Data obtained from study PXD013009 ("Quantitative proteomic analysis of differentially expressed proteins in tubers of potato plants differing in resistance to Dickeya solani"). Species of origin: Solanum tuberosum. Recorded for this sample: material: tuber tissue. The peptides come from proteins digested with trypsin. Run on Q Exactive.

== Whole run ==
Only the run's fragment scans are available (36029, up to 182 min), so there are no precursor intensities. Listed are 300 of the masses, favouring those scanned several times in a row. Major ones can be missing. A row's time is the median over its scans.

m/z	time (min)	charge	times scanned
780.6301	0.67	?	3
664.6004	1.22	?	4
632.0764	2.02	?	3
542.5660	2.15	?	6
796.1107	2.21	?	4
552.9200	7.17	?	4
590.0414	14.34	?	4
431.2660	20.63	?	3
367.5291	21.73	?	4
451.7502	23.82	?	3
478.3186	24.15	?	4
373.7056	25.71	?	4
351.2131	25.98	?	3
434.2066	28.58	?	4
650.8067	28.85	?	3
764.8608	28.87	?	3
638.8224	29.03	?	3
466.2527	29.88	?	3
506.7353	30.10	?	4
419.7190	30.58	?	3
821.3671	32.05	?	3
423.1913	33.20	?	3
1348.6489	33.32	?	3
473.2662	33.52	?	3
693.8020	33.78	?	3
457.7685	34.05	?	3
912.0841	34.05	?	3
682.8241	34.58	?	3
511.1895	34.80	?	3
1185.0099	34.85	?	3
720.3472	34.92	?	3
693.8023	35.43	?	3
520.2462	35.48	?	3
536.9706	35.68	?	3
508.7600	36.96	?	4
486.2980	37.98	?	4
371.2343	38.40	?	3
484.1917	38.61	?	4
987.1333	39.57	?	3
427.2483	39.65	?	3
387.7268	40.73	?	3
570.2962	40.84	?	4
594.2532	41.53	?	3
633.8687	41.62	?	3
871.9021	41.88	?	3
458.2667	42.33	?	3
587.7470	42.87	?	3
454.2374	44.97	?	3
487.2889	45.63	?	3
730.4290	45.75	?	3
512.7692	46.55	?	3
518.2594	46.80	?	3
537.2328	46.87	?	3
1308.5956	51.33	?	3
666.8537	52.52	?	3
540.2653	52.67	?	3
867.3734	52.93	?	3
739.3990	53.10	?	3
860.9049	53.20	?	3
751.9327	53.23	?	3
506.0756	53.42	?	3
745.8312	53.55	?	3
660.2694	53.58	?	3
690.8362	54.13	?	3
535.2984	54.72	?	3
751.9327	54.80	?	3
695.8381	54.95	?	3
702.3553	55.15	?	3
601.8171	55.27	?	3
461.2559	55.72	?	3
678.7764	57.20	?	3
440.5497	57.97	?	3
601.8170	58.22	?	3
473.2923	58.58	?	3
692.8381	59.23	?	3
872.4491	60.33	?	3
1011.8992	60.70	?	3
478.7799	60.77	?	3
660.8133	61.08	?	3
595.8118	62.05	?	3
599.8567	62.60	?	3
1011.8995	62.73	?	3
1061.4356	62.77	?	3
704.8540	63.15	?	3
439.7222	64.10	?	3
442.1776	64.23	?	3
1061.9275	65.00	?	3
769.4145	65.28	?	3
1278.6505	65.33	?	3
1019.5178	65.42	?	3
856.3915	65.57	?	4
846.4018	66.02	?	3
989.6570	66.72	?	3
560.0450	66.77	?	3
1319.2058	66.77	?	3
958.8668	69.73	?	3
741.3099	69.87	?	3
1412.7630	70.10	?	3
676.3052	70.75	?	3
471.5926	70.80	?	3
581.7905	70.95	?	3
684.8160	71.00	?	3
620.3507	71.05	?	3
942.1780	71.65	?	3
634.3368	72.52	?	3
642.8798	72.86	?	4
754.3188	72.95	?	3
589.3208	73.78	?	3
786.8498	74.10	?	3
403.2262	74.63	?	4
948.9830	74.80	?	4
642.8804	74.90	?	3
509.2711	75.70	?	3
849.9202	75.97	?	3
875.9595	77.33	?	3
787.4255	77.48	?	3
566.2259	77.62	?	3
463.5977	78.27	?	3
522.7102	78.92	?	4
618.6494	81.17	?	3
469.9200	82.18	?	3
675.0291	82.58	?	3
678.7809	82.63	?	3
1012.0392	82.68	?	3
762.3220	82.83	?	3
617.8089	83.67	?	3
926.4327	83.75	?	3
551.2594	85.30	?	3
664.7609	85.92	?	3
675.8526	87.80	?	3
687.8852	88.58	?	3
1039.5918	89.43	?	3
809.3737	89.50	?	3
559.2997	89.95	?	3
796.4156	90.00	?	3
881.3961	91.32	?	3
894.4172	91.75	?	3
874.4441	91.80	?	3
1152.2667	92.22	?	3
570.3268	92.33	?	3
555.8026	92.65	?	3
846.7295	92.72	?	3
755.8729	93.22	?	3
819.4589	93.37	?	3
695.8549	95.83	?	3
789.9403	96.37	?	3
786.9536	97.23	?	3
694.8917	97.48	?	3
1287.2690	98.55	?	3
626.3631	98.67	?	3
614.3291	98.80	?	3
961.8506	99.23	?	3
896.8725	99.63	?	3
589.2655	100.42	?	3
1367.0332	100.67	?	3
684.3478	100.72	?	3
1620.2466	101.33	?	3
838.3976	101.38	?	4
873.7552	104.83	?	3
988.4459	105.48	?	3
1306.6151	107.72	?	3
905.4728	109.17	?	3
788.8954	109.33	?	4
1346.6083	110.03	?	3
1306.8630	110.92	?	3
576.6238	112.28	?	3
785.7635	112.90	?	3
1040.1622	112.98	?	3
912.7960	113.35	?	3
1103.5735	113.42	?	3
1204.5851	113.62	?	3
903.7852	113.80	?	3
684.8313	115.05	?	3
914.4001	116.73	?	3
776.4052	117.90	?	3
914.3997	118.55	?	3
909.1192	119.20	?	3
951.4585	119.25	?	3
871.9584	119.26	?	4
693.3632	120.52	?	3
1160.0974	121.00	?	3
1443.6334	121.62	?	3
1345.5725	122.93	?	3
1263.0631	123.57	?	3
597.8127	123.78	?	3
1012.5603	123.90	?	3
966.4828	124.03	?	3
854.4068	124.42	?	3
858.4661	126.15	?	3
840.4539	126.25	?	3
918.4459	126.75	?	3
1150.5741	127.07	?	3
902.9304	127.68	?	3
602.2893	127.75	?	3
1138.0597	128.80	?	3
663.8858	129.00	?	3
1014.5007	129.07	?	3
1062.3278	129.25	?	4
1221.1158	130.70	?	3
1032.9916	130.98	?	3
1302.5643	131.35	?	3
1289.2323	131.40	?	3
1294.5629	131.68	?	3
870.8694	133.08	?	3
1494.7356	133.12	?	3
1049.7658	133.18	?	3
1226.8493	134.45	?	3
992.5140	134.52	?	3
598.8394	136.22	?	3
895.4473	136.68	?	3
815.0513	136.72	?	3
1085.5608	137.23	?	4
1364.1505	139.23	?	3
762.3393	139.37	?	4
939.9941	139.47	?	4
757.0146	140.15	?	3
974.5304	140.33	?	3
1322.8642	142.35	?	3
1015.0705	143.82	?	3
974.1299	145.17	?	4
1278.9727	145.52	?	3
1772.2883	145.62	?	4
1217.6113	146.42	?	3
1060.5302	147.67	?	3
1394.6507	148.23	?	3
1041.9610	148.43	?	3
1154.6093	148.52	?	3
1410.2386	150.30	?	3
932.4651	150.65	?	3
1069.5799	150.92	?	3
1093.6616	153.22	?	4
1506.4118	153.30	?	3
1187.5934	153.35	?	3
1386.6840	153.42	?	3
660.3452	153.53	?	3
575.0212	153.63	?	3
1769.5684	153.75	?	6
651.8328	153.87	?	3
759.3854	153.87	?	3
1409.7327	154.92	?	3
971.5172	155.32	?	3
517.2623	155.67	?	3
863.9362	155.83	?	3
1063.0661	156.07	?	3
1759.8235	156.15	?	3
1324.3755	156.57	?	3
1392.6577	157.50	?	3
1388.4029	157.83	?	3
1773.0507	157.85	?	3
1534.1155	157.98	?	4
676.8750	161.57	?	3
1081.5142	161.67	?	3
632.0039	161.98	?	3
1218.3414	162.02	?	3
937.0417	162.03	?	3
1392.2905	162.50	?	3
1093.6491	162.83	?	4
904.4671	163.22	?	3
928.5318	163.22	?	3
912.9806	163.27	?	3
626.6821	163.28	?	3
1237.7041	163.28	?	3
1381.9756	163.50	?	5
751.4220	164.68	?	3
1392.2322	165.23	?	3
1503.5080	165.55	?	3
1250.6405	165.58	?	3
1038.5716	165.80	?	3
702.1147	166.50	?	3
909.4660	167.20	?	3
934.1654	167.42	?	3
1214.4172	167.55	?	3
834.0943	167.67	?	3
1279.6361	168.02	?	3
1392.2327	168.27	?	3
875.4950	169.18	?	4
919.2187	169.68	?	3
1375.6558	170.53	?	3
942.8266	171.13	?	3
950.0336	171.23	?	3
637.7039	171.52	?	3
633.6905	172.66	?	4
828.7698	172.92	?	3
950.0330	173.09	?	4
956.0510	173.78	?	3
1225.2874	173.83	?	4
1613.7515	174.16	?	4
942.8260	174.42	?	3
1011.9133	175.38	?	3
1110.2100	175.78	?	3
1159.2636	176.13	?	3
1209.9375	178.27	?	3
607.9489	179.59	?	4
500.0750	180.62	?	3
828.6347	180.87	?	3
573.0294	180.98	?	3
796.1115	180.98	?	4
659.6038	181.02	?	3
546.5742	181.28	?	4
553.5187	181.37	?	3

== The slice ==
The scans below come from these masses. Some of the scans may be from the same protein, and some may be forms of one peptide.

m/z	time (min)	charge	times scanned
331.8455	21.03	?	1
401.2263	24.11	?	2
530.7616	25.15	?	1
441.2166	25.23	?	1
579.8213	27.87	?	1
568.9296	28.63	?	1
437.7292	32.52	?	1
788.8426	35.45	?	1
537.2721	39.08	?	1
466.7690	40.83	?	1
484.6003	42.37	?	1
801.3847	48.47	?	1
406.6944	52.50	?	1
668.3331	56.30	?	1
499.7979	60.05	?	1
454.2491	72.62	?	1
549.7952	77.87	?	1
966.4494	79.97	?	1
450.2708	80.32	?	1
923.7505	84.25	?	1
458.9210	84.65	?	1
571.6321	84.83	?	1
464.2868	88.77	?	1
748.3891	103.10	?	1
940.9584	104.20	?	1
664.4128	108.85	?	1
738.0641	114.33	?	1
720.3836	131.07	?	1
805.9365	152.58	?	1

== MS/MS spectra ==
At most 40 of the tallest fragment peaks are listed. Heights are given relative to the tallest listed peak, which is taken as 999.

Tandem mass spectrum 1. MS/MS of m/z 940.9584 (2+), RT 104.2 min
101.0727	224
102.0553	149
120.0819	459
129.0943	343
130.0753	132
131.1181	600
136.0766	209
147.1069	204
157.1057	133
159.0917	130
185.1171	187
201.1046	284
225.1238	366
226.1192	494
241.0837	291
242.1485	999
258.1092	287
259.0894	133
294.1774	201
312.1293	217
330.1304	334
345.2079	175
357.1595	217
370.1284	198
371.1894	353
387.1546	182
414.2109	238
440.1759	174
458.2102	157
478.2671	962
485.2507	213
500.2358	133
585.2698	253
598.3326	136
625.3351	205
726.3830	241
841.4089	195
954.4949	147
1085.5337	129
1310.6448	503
Candidate peptides:
- LQEEAPQMLDTFPSFK - 0.99
Protein: Ribosomal protein L19 (KY290_029876, A0ABQ7ULZ8)
Ion assignments:
- Imm-E, 102.0553
- Imm-F, 120.0819
- b2-NH3, 225.1238
- internal PQ, 226.1192
- b2, 242.1485
- internal QE, 258.1092
- y2, 294.1774
- internal EEA, 330.1304
- internal PQM, 357.1595
- b3, 371.1894
- y4, 478.2671
- b4, 500.2358
- internal PQMLD, 585.2698
- y5, 625.3351
- y6, 726.3830
- y7, 841.4089
- y8, 954.4949
- y9, 1085.5337
- y11, 1310.6448

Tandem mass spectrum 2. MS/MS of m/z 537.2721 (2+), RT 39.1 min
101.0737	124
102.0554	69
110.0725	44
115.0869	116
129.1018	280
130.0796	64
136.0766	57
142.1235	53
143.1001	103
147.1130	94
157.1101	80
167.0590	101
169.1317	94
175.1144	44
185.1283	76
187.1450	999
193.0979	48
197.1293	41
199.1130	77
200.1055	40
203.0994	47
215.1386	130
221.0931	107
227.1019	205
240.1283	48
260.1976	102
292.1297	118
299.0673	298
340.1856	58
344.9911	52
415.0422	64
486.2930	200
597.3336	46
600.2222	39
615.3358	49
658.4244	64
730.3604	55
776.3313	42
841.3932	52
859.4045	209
Candidate peptides:
- TIEDEPEIK - 0.99
Protein: a variant or close relative of ERBB-3 BINDING PROTEIN 1 (EBP1, M1CZC0)
Ion assignments:
- Imm-E, 102.0554
- y1-H2O, 129.1018
- y1, 147.1130
- a2, 187.1450
- b2-H2O, 197.1293
- b2, 215.1386
- internal EP, 227.1019
- y2, 260.1976
- internal PEI, 340.1856
- y4, 486.2930
- y5, 615.3358
- y6, 730.3604
- y7-H2O, 841.3932
- y7, 859.4045

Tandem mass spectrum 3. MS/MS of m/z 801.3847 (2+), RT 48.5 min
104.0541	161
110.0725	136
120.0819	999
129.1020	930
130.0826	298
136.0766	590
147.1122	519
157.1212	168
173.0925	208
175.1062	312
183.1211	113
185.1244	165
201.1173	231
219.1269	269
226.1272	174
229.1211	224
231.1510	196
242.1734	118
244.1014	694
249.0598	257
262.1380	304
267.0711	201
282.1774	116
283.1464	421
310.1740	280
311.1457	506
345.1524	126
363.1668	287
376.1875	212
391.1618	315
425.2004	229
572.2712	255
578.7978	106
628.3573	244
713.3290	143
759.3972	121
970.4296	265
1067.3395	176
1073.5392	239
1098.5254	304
Candidate peptides:
- GDAFIKEQTGNMYK - 0.90
Protein: ERBB-3 BINDING PROTEIN 1 (EBP1, M1CZC0)
Ion assignments:
- Imm-M, 104.0541
- Imm-F, 120.0819
- y1-H2O, 129.1020
- Imm-Y, 136.0766
- y1, 147.1122
- y2, 310.1740
- a4, 363.1668
- b4, 391.1618
- b11-H2O^2, 572.2712
- y6, 713.3290
- y8, 970.4296
- y9, 1098.5254

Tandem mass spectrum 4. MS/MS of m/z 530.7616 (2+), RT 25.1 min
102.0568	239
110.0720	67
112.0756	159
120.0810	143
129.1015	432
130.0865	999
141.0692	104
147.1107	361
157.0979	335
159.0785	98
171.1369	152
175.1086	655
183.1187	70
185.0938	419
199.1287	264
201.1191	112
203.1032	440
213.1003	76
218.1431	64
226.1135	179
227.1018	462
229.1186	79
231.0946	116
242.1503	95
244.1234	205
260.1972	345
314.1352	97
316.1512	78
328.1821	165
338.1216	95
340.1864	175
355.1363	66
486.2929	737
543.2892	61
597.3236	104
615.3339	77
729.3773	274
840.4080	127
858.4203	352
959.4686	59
Candidate peptides:
- TTENEPEIK - 0.99
Protein: ERBB-3 BINDING PROTEIN 1 (EBP1, M1CZC0)
Ion assignments:
- y1-H2O, 129.1015
- y1-NH3, 130.0865
- y1, 147.1107
- a2, 175.1086
- b2-H2O, 185.0938
- b2, 203.1032
- internal EP, 227.1018
- y2, 260.1972
- b3-H2O, 314.1352
- internal PEI, 340.1864
- y4, 486.2929
- y5-H2O, 597.3236
- y5, 615.3339
- y6, 729.3773
- y7-H2O, 840.4080
- y7, 858.4203
- y8, 959.4686

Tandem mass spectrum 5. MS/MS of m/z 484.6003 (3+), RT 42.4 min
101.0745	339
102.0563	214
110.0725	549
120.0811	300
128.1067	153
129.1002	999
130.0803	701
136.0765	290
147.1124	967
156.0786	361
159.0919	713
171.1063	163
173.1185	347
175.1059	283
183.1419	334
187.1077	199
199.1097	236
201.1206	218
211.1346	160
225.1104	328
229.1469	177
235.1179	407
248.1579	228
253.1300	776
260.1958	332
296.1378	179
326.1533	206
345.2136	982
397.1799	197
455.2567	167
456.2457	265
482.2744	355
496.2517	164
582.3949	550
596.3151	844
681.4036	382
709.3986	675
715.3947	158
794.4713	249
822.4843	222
Candidate peptides:
- VTSHALQELQPTK - 0.99
Protein: ERBB-3 BINDING PROTEIN 1 (EBP1, M1CZC0)
Ion assignments:
- Imm-H, 110.0725
- y1-H2O, 129.1002
- y1, 147.1124
- b2, 201.1206
- y2, 248.1579
- y3, 345.2136
- internal TSHA, 397.1799
- y4-H2O, 455.2567
- y4-NH3, 456.2457
- b5, 496.2517
- y6, 715.3947

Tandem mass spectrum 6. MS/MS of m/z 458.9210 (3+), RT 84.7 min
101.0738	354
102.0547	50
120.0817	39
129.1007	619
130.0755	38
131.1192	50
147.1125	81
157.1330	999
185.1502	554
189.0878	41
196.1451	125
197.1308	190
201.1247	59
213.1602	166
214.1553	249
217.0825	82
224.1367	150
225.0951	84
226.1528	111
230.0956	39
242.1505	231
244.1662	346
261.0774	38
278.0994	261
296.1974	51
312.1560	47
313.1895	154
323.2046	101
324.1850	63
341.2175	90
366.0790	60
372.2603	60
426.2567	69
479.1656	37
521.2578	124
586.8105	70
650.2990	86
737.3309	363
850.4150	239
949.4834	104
Candidate peptides:
- ALQLVLSEC[Methylthio]KPK - 0.99
Protein: ERBB-3 BINDING PROTEIN 1 (EBP1, M1CZC0)
Ion assignments:
- Imm-E, 102.0547
- y1-H2O, 129.1007
- y1, 147.1125
- a2, 157.1330
- y2-H2O, 226.1528
- y2, 244.1662
- b3, 313.1895
- internal QLV, 341.2175
- internal SEC[Methylthio], 366.0790
- y3, 372.2603
- internal LSEC[Methylthio], 479.1656
- y4, 521.2578
- y10-H2O^2, 586.8105
- y5, 650.2990
- y6, 737.3309
- y7, 850.4150
- y8, 949.4834

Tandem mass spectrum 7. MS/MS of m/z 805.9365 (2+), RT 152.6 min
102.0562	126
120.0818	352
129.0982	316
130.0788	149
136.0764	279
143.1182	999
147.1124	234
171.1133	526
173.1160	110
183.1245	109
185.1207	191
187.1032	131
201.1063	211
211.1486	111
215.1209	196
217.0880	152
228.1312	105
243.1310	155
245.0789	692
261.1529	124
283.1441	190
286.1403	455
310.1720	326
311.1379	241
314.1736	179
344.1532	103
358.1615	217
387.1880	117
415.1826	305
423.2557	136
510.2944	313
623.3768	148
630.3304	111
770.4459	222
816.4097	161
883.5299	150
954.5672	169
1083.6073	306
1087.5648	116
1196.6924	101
Candidate peptides:
- AVDEIEALFLSLYK - 0.99
Protein: MIF4G domain-containing protein (KY290_006434, A0ABQ7WGY9)
Ion assignments:
- Imm-E, 102.0562
- Imm-F, 120.0818
- Imm-Y, 136.0764
- a2, 143.1182
- y1, 147.1124
- b2, 171.1133
- internal DE, 245.0789
- b3, 286.1403
- internal IEA, 314.1736
- internal DEI, 358.1615
- a4, 387.1880
- b4, 415.1826
- y3, 423.2557
- y4, 510.2944
- y5, 623.3768
- y6, 770.4459
- y7, 883.5299
- y8, 954.5672
- y9, 1083.6073
- y10, 1196.6924

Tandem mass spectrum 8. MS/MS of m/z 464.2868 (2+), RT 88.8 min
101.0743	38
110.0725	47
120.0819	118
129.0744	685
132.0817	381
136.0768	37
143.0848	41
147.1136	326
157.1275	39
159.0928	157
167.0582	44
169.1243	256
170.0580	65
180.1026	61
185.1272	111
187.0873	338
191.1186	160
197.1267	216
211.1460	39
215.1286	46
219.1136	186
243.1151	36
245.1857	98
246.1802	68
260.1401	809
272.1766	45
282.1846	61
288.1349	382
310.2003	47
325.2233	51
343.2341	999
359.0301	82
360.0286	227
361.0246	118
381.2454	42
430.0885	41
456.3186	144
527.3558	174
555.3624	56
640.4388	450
Candidate peptides:
- TWLALPVK - 0.99
Protein: a variant or close relative of ERBB-3 BINDING PROTEIN 1 (EBP1, M1CZC0)
Ion assignments:
- y1, 147.1136
- Imm-W, 159.0928
- internal LA, 185.1272
- internal PV, 197.1267
- internal LP, 211.1460
- y2, 246.1802
- a2, 260.1401
- b2, 288.1349
- y3-H2O, 325.2233
- y3, 343.2341
- y4, 456.3186
- y5, 527.3558
- y6, 640.4388

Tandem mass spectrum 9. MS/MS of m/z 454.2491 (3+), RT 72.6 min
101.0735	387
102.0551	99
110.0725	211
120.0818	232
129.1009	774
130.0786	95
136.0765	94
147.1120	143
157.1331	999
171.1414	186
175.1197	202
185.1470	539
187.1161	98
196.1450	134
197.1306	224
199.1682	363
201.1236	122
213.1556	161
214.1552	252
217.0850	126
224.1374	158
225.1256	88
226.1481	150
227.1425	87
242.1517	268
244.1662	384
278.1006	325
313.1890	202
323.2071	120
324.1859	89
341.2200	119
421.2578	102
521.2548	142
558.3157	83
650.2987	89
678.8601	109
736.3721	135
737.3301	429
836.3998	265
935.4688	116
Candidate peptides:
- ALQLVVSEC[Methylthio]KPK - 0.99
Protein: a variant or close relative of ERBB-3 BINDING PROTEIN 1 (EBP1, M1CZC0)
Ion assignments:
- Imm-E, 102.0551
- y1-H2O, 129.1009
- y1, 147.1120
- a2, 157.1331
- y2-NH3, 227.1425
- y2, 244.1662
- b3, 313.1890
- internal QLV, 341.2200
- y4, 521.2548
- y5, 650.2987
- y6, 737.3301
- y7, 836.3998
- y8, 935.4688

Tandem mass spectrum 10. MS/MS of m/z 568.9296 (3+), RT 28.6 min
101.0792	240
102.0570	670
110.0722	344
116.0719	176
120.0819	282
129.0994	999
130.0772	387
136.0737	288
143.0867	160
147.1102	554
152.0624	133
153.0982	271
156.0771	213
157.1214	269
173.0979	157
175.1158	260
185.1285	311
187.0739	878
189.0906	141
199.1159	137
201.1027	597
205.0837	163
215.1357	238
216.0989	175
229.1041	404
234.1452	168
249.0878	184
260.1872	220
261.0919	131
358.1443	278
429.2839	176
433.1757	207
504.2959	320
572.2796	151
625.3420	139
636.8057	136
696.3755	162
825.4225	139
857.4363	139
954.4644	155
Candidate peptides:
- KGDKVEEASQAEPMEG - 0.90
Protein: ERBB-3 BINDING PROTEIN 1 (EBP1, M1CZC0)
Ion assignments:
- y2-H2O, 187.0739
- y2, 205.0837
- y4, 433.1757
- b11^2, 572.2796
- b12^2, 636.8057
- b8, 857.4363

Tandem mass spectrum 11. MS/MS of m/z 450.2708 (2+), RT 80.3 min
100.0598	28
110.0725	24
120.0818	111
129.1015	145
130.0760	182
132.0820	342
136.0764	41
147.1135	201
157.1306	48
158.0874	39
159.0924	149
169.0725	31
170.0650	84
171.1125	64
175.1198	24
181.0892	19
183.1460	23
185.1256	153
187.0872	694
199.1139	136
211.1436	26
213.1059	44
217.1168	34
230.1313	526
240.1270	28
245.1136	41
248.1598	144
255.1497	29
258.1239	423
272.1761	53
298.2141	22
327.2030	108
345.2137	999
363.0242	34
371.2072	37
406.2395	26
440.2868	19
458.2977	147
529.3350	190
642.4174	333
Candidate peptides:
- AWLALPTK - 0.99
Protein: ERBB-3 BINDING PROTEIN 1 (EBP1, M1CZC0)
Ion assignments:
- y1-H2O, 129.1015
- y1, 147.1135
- Imm-W, 159.0924
- internal LP, 211.1436
- a2, 230.1313
- y2, 248.1598
- b2, 258.1239
- internal LAL, 298.2141
- y3-H2O, 327.2030
- y3, 345.2137
- b3, 371.2072
- y7-NH3^2, 406.2395
- y4-H2O, 440.2868
- y4, 458.2977
- y5, 529.3350
- y6, 642.4174

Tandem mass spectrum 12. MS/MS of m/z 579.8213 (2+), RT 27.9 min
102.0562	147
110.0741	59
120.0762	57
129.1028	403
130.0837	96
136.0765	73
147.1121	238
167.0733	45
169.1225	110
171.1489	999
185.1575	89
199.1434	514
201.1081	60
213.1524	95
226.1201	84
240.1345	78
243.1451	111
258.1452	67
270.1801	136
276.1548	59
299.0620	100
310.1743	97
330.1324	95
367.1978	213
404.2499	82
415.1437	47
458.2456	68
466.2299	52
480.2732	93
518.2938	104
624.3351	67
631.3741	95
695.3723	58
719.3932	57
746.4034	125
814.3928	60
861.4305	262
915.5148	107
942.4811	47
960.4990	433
Candidate peptides:
- VVVDDINKEK - 0.99
Protein: Major latex (M1CYV0)
Ion assignments:
- Imm-E, 102.0562
- y1-H2O, 129.1028
- y1-NH3, 130.0837
- y1, 147.1121
- a2, 171.1489
- b2, 199.1434
- internal NK, 243.1451
- y2-H2O, 258.1452
- y2, 276.1548
- y3, 404.2499
- y4, 518.2938
- y5, 631.3741
- y6, 746.4034
- y7, 861.4305
- y8-H2O, 942.4811
- y8, 960.4990

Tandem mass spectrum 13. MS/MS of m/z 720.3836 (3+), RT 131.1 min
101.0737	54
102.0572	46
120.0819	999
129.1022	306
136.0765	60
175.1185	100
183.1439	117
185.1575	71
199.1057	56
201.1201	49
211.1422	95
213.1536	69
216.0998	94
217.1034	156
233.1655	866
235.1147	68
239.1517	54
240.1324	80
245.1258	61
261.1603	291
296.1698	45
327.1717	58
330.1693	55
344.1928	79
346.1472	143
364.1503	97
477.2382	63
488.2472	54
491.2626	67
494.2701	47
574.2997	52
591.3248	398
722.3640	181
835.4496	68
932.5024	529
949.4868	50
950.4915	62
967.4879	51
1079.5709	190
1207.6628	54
Candidate peptides:
- FIFSEISQKFPIMPFTAR - 0.99
Protein: ERBB-3 BINDING PROTEIN 1 (EBP1, M1CZC0)
Ion assignments:
- Imm-F, 120.0819
- y1, 175.1185
- internal PI, 211.1422
- internal SQ, 216.0998
- a2, 233.1655
- b2, 261.1603
- y5^2, 296.1698
- internal SQK, 344.1928
- internal FSE, 364.1503
- internal SQKF, 491.2626
- y4, 494.2701
- y5-NH3, 574.2997
- y5, 591.3248
- y6, 722.3640
- y7, 835.4496
- y8, 932.5024
- y9, 1079.5709
- y10, 1207.6628

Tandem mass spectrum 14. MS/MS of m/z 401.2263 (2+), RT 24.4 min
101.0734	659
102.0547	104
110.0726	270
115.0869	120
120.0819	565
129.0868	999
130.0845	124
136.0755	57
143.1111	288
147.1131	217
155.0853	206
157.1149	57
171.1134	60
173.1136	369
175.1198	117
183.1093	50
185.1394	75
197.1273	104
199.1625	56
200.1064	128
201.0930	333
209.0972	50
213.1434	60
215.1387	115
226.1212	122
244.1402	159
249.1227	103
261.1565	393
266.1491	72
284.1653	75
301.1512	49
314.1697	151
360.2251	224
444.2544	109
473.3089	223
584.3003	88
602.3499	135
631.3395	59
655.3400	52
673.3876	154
Candidate peptides:
- GAAEIVNK - 0.95
Protein: a variant or close relative of ERBB-3 BINDING PROTEIN 1 (EBP1, M1CZC0)
Ion assignments:
- Imm-E, 102.0547
- y1-NH3, 130.0845
- y1, 147.1131
- b3, 200.1064
- y2, 261.1565
- internal AEI, 314.1697
- y3, 360.2251
- y4, 473.3089
- y5, 602.3499
- b7, 655.3400
- y6, 673.3876

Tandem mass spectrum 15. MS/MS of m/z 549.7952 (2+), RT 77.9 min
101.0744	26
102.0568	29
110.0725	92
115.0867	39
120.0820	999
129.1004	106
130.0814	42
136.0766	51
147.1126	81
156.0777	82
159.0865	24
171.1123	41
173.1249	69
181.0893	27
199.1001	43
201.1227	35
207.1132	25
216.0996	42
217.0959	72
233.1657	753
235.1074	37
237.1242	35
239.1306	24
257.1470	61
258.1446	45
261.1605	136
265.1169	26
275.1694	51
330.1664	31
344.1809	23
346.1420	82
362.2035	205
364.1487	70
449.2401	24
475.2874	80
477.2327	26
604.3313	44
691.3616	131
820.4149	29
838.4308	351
Candidate peptides:
- FIFSEISQK - 0.99
Protein: ERBB-3 BINDING PROTEIN 1 (EBP1, M1CZC0)
Ion assignments:
- Imm-F, 120.0820
- y1, 147.1126
- internal IS, 201.1227
- internal FS-CO, 207.1132
- internal SQ, 216.0996
- internal FS-H2O, 217.0959
- a2, 233.1657
- internal FS, 235.1074
- y2-NH3, 258.1446
- b2, 261.1605
- y2, 275.1694
- internal SEI, 330.1664
- internal FSE-H2O, 346.1420
- y3, 362.2035
- internal FSE, 364.1487
- y4, 475.2874
- internal IFSE, 477.2327
- y5, 604.3313
- y6, 691.3616
- y7-H2O, 820.4149
- y7, 838.4308

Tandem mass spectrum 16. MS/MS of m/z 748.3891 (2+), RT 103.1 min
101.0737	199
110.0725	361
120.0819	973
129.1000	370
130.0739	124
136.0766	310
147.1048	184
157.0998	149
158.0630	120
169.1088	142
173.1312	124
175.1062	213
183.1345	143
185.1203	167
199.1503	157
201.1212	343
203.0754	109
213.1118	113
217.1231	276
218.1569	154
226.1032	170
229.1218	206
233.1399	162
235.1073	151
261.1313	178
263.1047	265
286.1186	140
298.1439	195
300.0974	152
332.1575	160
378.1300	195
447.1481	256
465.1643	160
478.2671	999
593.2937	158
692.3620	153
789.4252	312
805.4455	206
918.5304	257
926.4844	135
Candidate peptides:
- FDDSIILVDPYAK - 0.99
Protein: Ribosomal protein L19 (KY290_029876, A0ABQ7ULZ8)
Ion assignments:
- Imm-F, 120.0819
- Imm-Y, 136.0766
- y2-NH3, 201.1212
- a2, 235.1073
- b2, 263.1047
- b3, 378.1300
- b4-H2O, 447.1481
- b4, 465.1643
- y4, 478.2671
- y5, 593.2937
- y6, 692.3620
- y7, 805.4455
- y8, 918.5304

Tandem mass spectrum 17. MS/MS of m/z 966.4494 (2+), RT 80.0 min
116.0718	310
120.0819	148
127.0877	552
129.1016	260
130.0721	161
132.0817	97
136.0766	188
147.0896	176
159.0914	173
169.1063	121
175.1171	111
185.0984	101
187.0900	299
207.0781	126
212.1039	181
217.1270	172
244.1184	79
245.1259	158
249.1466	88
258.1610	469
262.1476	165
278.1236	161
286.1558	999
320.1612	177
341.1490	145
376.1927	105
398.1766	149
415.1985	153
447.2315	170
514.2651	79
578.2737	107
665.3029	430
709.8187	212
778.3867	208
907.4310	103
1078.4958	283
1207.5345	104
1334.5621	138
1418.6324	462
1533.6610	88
Candidate peptides:
- VWLDPNEGNEISMANSR - 0.99
Protein: Ribosomal protein L19 (KY290_029876, A0ABQ7ULZ8)
Ion assignments:
- Imm-W, 159.0914
- y1, 175.1171
- internal PN, 212.1039
- y2-NH3, 245.1259
- a2, 258.1610
- y2, 262.1476
- b2, 286.1558
- y3, 376.1927
- internal WLD, 415.1985
- y4, 447.2315
- b4, 514.2651
- y5, 578.2737
- y6, 665.3029
- y13^2, 709.8187
- y7, 778.3867
- y8, 907.4310
- y10, 1078.4958
- y11, 1207.5345
- y13, 1418.6324
- y14, 1533.6610

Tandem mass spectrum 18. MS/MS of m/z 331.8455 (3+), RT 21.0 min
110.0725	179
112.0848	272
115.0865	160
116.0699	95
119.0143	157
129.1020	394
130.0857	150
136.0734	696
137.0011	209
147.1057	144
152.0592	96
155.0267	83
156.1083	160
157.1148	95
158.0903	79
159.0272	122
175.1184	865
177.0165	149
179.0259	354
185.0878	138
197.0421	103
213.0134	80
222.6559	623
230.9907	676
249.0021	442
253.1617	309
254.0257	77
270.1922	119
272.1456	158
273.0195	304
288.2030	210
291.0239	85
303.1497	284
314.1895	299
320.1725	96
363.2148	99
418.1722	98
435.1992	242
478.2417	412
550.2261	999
Candidate peptides:
- YRDDIRR - 0.50
Protein: Ribosomal protein L19 (KY290_029876, A0ABQ7ULZ8), if the peptide is right
Ion assignments:
- Imm-Y, 136.0734
- y1-NH3, 158.0903
- y1, 175.1184
- y3^2, 222.6559
- internal IR, 270.1922
- b2, 320.1725
- b3-NH3, 418.1722
- b3, 435.1992
- b4, 550.2261

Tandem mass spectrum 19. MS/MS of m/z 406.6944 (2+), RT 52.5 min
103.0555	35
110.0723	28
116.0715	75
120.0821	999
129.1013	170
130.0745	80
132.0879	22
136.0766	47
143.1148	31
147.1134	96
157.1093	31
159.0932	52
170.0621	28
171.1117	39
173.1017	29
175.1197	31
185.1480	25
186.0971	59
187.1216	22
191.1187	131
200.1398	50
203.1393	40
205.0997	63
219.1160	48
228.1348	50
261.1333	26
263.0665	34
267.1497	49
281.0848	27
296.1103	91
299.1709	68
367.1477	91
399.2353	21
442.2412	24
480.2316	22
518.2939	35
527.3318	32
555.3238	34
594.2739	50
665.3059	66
Candidate peptides:
- FANIAC[Methylthio]K - 0.99
Protein: Ribosomal protein (LOC102594987, M1CKI2)
Ion assignments:
- Imm-F, 120.0821
- y1-H2O, 129.1013
- y1, 147.1134
- a2, 191.1187
- internal NI-CO, 200.1398
- b2, 219.1160
- internal NI, 228.1348
- y2, 296.1103
- internal ANI, 299.1709
- y3, 367.1477
- y4, 480.2316
- y5, 594.2739
- y6, 665.3059

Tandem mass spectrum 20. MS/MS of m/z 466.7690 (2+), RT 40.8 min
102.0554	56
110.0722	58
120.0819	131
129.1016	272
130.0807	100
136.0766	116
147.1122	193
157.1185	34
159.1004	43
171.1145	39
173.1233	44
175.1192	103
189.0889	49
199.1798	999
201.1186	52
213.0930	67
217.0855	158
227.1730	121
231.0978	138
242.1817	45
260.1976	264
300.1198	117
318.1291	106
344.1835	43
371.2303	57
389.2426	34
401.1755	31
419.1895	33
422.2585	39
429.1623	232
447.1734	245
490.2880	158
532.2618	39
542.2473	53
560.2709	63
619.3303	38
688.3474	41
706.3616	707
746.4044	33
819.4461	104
Candidate peptides:
- LISETEIK - 0.99
Protein: Major latex (M1CYV0)
Ion assignments:
- Imm-E, 102.0554
- y1-H2O, 129.1016
- y1, 147.1122
- a2, 199.1798
- b2, 227.1730
- internal ET, 231.0978
- y2, 260.1976
- internal SET-H2O, 300.1198
- internal SET, 318.1291
- internal TEI, 344.1835
- y3-H2O, 371.2303
- y3, 389.2426
- internal SETE, 447.1734
- y4, 490.2880
- y5, 619.3303
- y6-H2O, 688.3474
- y6, 706.3616
- y7, 819.4461

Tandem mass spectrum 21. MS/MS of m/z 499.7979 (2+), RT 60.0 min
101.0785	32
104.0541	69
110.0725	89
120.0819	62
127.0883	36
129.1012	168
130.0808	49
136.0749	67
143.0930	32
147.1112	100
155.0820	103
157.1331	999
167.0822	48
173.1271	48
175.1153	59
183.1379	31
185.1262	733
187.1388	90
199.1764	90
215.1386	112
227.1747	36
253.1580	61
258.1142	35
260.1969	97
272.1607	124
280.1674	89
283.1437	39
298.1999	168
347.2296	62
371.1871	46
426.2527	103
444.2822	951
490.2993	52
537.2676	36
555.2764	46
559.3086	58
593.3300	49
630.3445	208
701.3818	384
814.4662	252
Candidate peptides:
- ALLAADPSLK - 0.99
Protein: Ribosomal protein (LOC102594987, M1CKI2)
Ion assignments:
- y1-H2O, 129.1012
- y1, 147.1112
- a2, 157.1331
- b2, 185.1262
- internal LL, 227.1747
- y2, 260.1969
- y3, 347.2296
- y4, 444.2822
- y5, 559.3086
- y6, 630.3445
- y7, 701.3818
- y8, 814.4662

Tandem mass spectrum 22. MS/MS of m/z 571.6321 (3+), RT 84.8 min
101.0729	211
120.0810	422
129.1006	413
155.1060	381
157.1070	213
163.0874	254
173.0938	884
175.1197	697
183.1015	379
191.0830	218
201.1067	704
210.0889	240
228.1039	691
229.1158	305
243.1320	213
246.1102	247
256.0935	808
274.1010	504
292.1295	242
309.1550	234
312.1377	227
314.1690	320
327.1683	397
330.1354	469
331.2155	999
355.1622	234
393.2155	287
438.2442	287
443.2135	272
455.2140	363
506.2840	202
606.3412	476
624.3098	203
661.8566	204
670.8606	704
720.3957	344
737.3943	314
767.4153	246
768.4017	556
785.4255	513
Candidate peptides:
- DGTVEAELIPELDRR - 0.90
Protein: Isochorismatase-like domain-containing protein (KY290_000235, A0ABQ7WIU8)
Ion assignments:
- y1-H2O, 157.1070
- y1, 175.1197
- internal VE, 229.1158
- internal EL, 243.1320
- a3, 246.1102
- b3-H2O, 256.0935
- b3, 274.1010
- internal AEL, 314.1690
- y2, 331.2155
- b4-H2O, 355.1622
- y6^2, 393.2155
- internal EAEL, 443.2135
- internal PELD, 455.2140
- y10^2, 606.3412
- y11-H2O^2, 661.8566
- y11^2, 670.8606
- y12^2, 720.3957
- y6-H2O, 767.4153
- y6-NH3, 768.4017
- y6, 785.4255

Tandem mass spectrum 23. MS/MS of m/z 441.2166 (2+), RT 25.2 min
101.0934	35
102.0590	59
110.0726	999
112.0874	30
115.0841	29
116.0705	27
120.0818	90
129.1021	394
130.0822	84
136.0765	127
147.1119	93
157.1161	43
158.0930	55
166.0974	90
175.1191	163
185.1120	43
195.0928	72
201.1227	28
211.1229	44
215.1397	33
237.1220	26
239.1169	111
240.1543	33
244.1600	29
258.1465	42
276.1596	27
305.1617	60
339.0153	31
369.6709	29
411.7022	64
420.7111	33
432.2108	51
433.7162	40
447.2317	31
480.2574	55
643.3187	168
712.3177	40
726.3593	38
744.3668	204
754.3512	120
Candidate peptides:
- HTYSAFR - 0.75
Protein: Isochorismatase-like domain-containing protein (KY290_000235, A0ABQ7WIU8), if the peptide is right
Ion assignments:
- Imm-H, 110.0726
- Imm-R-NH3, 112.0874
- Imm-F, 120.0818
- Imm-Y, 136.0765
- y1-NH3, 158.0930
- y1, 175.1191
- b2, 239.1169
- y2-NH3, 305.1617
- parent-H2O^2, 432.2108
- y4, 480.2574
- y5, 643.3187
- y6-H2O, 726.3593
- y6, 744.3668

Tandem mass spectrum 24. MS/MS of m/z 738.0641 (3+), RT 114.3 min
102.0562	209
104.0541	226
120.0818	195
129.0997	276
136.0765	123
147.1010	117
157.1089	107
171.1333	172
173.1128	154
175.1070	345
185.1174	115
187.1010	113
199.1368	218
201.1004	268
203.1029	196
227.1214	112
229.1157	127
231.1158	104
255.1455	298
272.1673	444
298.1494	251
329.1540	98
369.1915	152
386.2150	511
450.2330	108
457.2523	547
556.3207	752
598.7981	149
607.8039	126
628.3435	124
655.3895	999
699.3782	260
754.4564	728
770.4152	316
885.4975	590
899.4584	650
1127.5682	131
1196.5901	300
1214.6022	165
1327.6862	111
Candidate peptides:
- RAGELTAAELDSLMVVVANPR - 0.99
Protein: Ribosomal protein (LOC102594987, M1CKI2)
Ion assignments:
- Imm-E, 102.0562
- Imm-M, 104.0541
- y1-H2O, 157.1089
- internal MV, 231.1158
- y2-NH3, 255.1455
- y3-NH3, 369.1915
- y3, 386.2150
- b9^2, 450.2330
- y4, 457.2523
- y5, 556.3207
- b12-H2O^2, 598.7981
- b12^2, 607.8039
- b6, 628.3435
- y6, 655.3895
- b7, 699.3782
- y7, 754.4564
- b8, 770.4152
- y8, 885.4975
- b9, 899.4584
- b11, 1127.5682
- b12-H2O, 1196.5901
- b12, 1214.6022
- b13, 1327.6862

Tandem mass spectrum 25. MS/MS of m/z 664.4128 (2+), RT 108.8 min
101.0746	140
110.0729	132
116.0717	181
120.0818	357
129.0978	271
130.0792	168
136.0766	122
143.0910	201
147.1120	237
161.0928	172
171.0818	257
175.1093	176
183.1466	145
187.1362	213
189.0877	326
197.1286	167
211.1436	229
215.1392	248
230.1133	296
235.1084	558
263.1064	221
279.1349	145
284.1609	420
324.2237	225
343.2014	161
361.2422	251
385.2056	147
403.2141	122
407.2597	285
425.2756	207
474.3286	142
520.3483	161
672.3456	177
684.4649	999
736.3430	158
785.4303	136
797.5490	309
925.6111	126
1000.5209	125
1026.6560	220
Candidate peptides:
- STLTQIPLLTIK - 0.99
Protein: Ubiquitin-fold modifier-conjugating enzyme 1 (KY290_022467, A0ABQ7V4G2)
Ion assignments:
- y1, 147.1120
- a2, 161.0928
- b2, 189.0877
- b3-H2O, 284.1609
- y3, 361.2422
- b4-H2O, 385.2056
- b4, 403.2141
- internal PLLT, 425.2756
- y4, 474.3286
- y6, 684.4649
- y7, 797.5490
- y8, 925.6111
- y9, 1026.6560

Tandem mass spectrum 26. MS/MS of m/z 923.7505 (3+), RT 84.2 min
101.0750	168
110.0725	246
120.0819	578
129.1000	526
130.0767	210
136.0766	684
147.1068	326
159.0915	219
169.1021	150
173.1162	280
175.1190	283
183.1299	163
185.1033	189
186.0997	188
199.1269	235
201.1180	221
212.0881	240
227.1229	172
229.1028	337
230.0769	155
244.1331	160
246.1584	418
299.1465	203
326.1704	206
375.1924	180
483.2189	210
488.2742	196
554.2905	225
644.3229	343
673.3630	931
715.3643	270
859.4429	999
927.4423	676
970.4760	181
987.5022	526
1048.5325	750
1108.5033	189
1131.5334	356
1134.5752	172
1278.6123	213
Candidate peptides:
- YGNNNSYGHDTAINNFQWGQLEAR - 0.90
Protein: Ribosomal protein L19 (KY290_029876, A0ABQ7ULZ8)
Ion assignments:
- Imm-H, 110.0725
- Imm-F, 120.0819
- Imm-Y, 136.0766
- Imm-W, 159.0915
- y1, 175.1190
- y2, 246.1584
- y3, 375.1924
- y4, 488.2742
- y6, 673.3630
- y7, 859.4429
- y8-NH3, 970.4760
- y8, 987.5022
- y9, 1134.5752

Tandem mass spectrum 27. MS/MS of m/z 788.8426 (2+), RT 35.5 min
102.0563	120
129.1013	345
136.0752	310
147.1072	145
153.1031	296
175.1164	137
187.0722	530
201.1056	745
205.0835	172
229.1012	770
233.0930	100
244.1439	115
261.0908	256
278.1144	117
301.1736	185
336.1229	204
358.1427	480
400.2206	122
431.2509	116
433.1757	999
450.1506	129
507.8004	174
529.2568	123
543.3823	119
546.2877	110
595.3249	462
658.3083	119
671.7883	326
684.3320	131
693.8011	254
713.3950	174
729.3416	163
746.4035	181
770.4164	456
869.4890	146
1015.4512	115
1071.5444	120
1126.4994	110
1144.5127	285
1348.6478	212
Compared with scan 10, this peptide measures about 128.10 Da lighter. The peaks in common include that scan's y2 and y4. Shifted by that mass: scan 10's b8 to 729.3416 (b7 here).
Candidate peptides:
- GDKVEEASQAEPMEG - 0.99
Protein: ERBB-3 BINDING PROTEIN 1 (EBP1, M1CZC0)
Ion assignments:
- Imm-E, 102.0563
- y2-H2O, 187.0722
- y2, 205.0835
- y3, 336.1229
- internal EPM, 358.1427
- b4, 400.2206
- y4, 433.1757
- b5, 529.2568
- b6, 658.3083
- b7, 729.3416
- b11-H2O, 1126.4994
- b11, 1144.5127

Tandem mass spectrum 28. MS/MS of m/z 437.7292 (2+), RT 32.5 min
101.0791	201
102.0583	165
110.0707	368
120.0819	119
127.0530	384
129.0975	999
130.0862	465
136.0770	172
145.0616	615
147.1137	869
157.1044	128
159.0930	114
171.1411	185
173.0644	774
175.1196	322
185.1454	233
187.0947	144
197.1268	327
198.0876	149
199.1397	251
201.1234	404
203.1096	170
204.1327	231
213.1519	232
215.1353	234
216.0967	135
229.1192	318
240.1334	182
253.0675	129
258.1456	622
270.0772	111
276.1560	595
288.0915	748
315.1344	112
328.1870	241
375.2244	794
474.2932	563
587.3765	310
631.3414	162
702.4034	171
Candidate peptides:
- DGDLVVEK - 0.99
Protein: Isochorismatase-like domain-containing protein (KY290_000235, A0ABQ7WIU8)
Ion assignments:
- y1-NH3, 130.0862
- a2, 145.0616
- y1, 147.1137
- y2-H2O, 258.1456
- y2, 276.1560
- internal DLV, 328.1870
- y3, 375.2244
- y4, 474.2932
- y5, 587.3765
- y6, 702.4034

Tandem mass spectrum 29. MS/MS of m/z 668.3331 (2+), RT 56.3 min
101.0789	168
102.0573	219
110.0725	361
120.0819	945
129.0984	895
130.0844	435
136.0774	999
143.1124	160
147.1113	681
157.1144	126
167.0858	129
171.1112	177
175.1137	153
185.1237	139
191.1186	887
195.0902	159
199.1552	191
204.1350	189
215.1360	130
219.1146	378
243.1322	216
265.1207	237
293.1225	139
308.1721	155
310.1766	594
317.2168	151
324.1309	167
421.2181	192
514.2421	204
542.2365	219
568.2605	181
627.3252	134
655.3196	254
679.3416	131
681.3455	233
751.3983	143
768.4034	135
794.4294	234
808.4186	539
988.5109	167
Candidate peptides:
- AFEGHLIEEYK - 0.99
Protein: Major latex (M1CYV0)
Ion assignments:
- Imm-H, 110.0725
- Imm-F, 120.0819
- y1-NH3, 130.0844
- Imm-Y, 136.0774
- y1, 147.1113
- a2, 191.1186
- b2, 219.1146
- internal IE, 243.1322
- internal GHL, 308.1721
- y2, 310.1766
- internal EGH, 324.1309
- a5, 514.2421
- b5, 542.2365
- y4, 568.2605
- a6, 627.3252
- b6, 655.3196
- y5, 681.3455
- b7, 768.4034
- y6, 794.4294
- y8, 988.5109

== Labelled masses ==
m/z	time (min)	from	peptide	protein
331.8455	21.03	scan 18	YRDDIRR (only a guess)	Ribosomal protein L19 (A0ABQ7ULZ8), if the peptide is right
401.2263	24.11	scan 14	GAAEIVNK	a variant or close relative of EBP1
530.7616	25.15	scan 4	TTENEPEIK	EBP1
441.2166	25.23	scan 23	HTYSAFR (uncertain)	Isochorismatase-like domain-containing protein (A0ABQ7WIU8), if the peptide is right
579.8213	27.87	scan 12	VVVDDINKEK	Major latex (M1CYV0)
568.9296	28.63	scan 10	KGDKVEEASQAEPMEG	EBP1
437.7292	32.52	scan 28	DGDLVVEK	Isochorismatase-like domain-containing protein (A0ABQ7WIU8)
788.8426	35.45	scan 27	GDKVEEASQAEPMEG	EBP1
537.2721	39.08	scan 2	TIEDEPEIK	a variant or close relative of EBP1
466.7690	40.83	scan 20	LISETEIK	Major latex (M1CYV0)
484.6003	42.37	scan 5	VTSHALQELQPTK	EBP1
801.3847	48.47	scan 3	GDAFIKEQTGNMYK	EBP1
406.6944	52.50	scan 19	FANIAC[Methylthio]K	Ribosomal protein (M1CKI2)
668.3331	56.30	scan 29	AFEGHLIEEYK	Major latex (M1CYV0)
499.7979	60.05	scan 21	ALLAADPSLK	Ribosomal protein (M1CKI2)
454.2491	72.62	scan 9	ALQLVVSEC[Methylthio]KPK	a variant or close relative of EBP1
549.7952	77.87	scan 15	FIFSEISQK	EBP1
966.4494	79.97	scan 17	VWLDPNEGNEISMANSR	Ribosomal protein L19 (A0ABQ7ULZ8)
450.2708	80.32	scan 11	AWLALPTK	EBP1
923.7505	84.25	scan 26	YGNNNSYGHDTAINNFQWGQLEAR	Ribosomal protein L19 (A0ABQ7ULZ8)
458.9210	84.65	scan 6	ALQLVLSEC[Methylthio]KPK	EBP1
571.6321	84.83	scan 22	DGTVEAELIPELDRR	Isochorismatase-like domain-containing protein (A0ABQ7WIU8)
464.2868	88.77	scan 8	TWLALPVK	a variant or close relative of EBP1
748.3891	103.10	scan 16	FDDSIILVDPYAK	Ribosomal protein L19 (A0ABQ7ULZ8)
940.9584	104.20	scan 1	LQEEAPQMLDTFPSFK	Ribosomal protein L19 (A0ABQ7ULZ8)
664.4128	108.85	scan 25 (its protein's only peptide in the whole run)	STLTQIPLLTIK	Ubiquitin-fold modifier-conjugating enzyme 1 (A0ABQ7V4G2) (rests on one peptide)
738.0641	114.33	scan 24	RAGELTAAELDSLMVVVANPR	Ribosomal protein (M1CKI2)
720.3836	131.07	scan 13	FIFSEISQKFPIMPFTAR	EBP1
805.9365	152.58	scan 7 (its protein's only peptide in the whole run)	AVDEIEALFLSLYK	MIF4G domain-containing protein (A0ABQ7WGY9) (rests on one peptide)

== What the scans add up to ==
- Scans 1, 16, 17 and 26: 4 peptides of Ribosomal protein L19 (KY290_029876, A0ABQ7ULZ8). These scans cover residues 22-38, 269-284, 374-386 and 815-838 of its 961 residues. Scan 18 may belong here too.
- Scans 2, 3, 4, 5, 6, 8, 9, 10, 11, 13, 14, 15 and 27: 13 peptides of ERBB-3 BINDING PROTEIN 1 (EBP1, M1CZC0) or of its close relatives.
- Scans 12, 20 and 29: 3 peptides of Major latex (M1CYV0). These scans cover residues 7-14, 71-80 and 87-97 of its 151 residues.
- Scans 19, 21 and 24: 3 peptides of Ribosomal protein (LOC102594987, M1CKI2). These scans cover residues 41-50, 119-125 and 134-154 of its 231 residues.
- Scans 22 and 28: 2 peptides of Isochorismatase-like domain-containing protein (KY290_000235, A0ABQ7WIU8). These scans cover residues 85-107 of its 197 residues. Scan 23 may belong here too.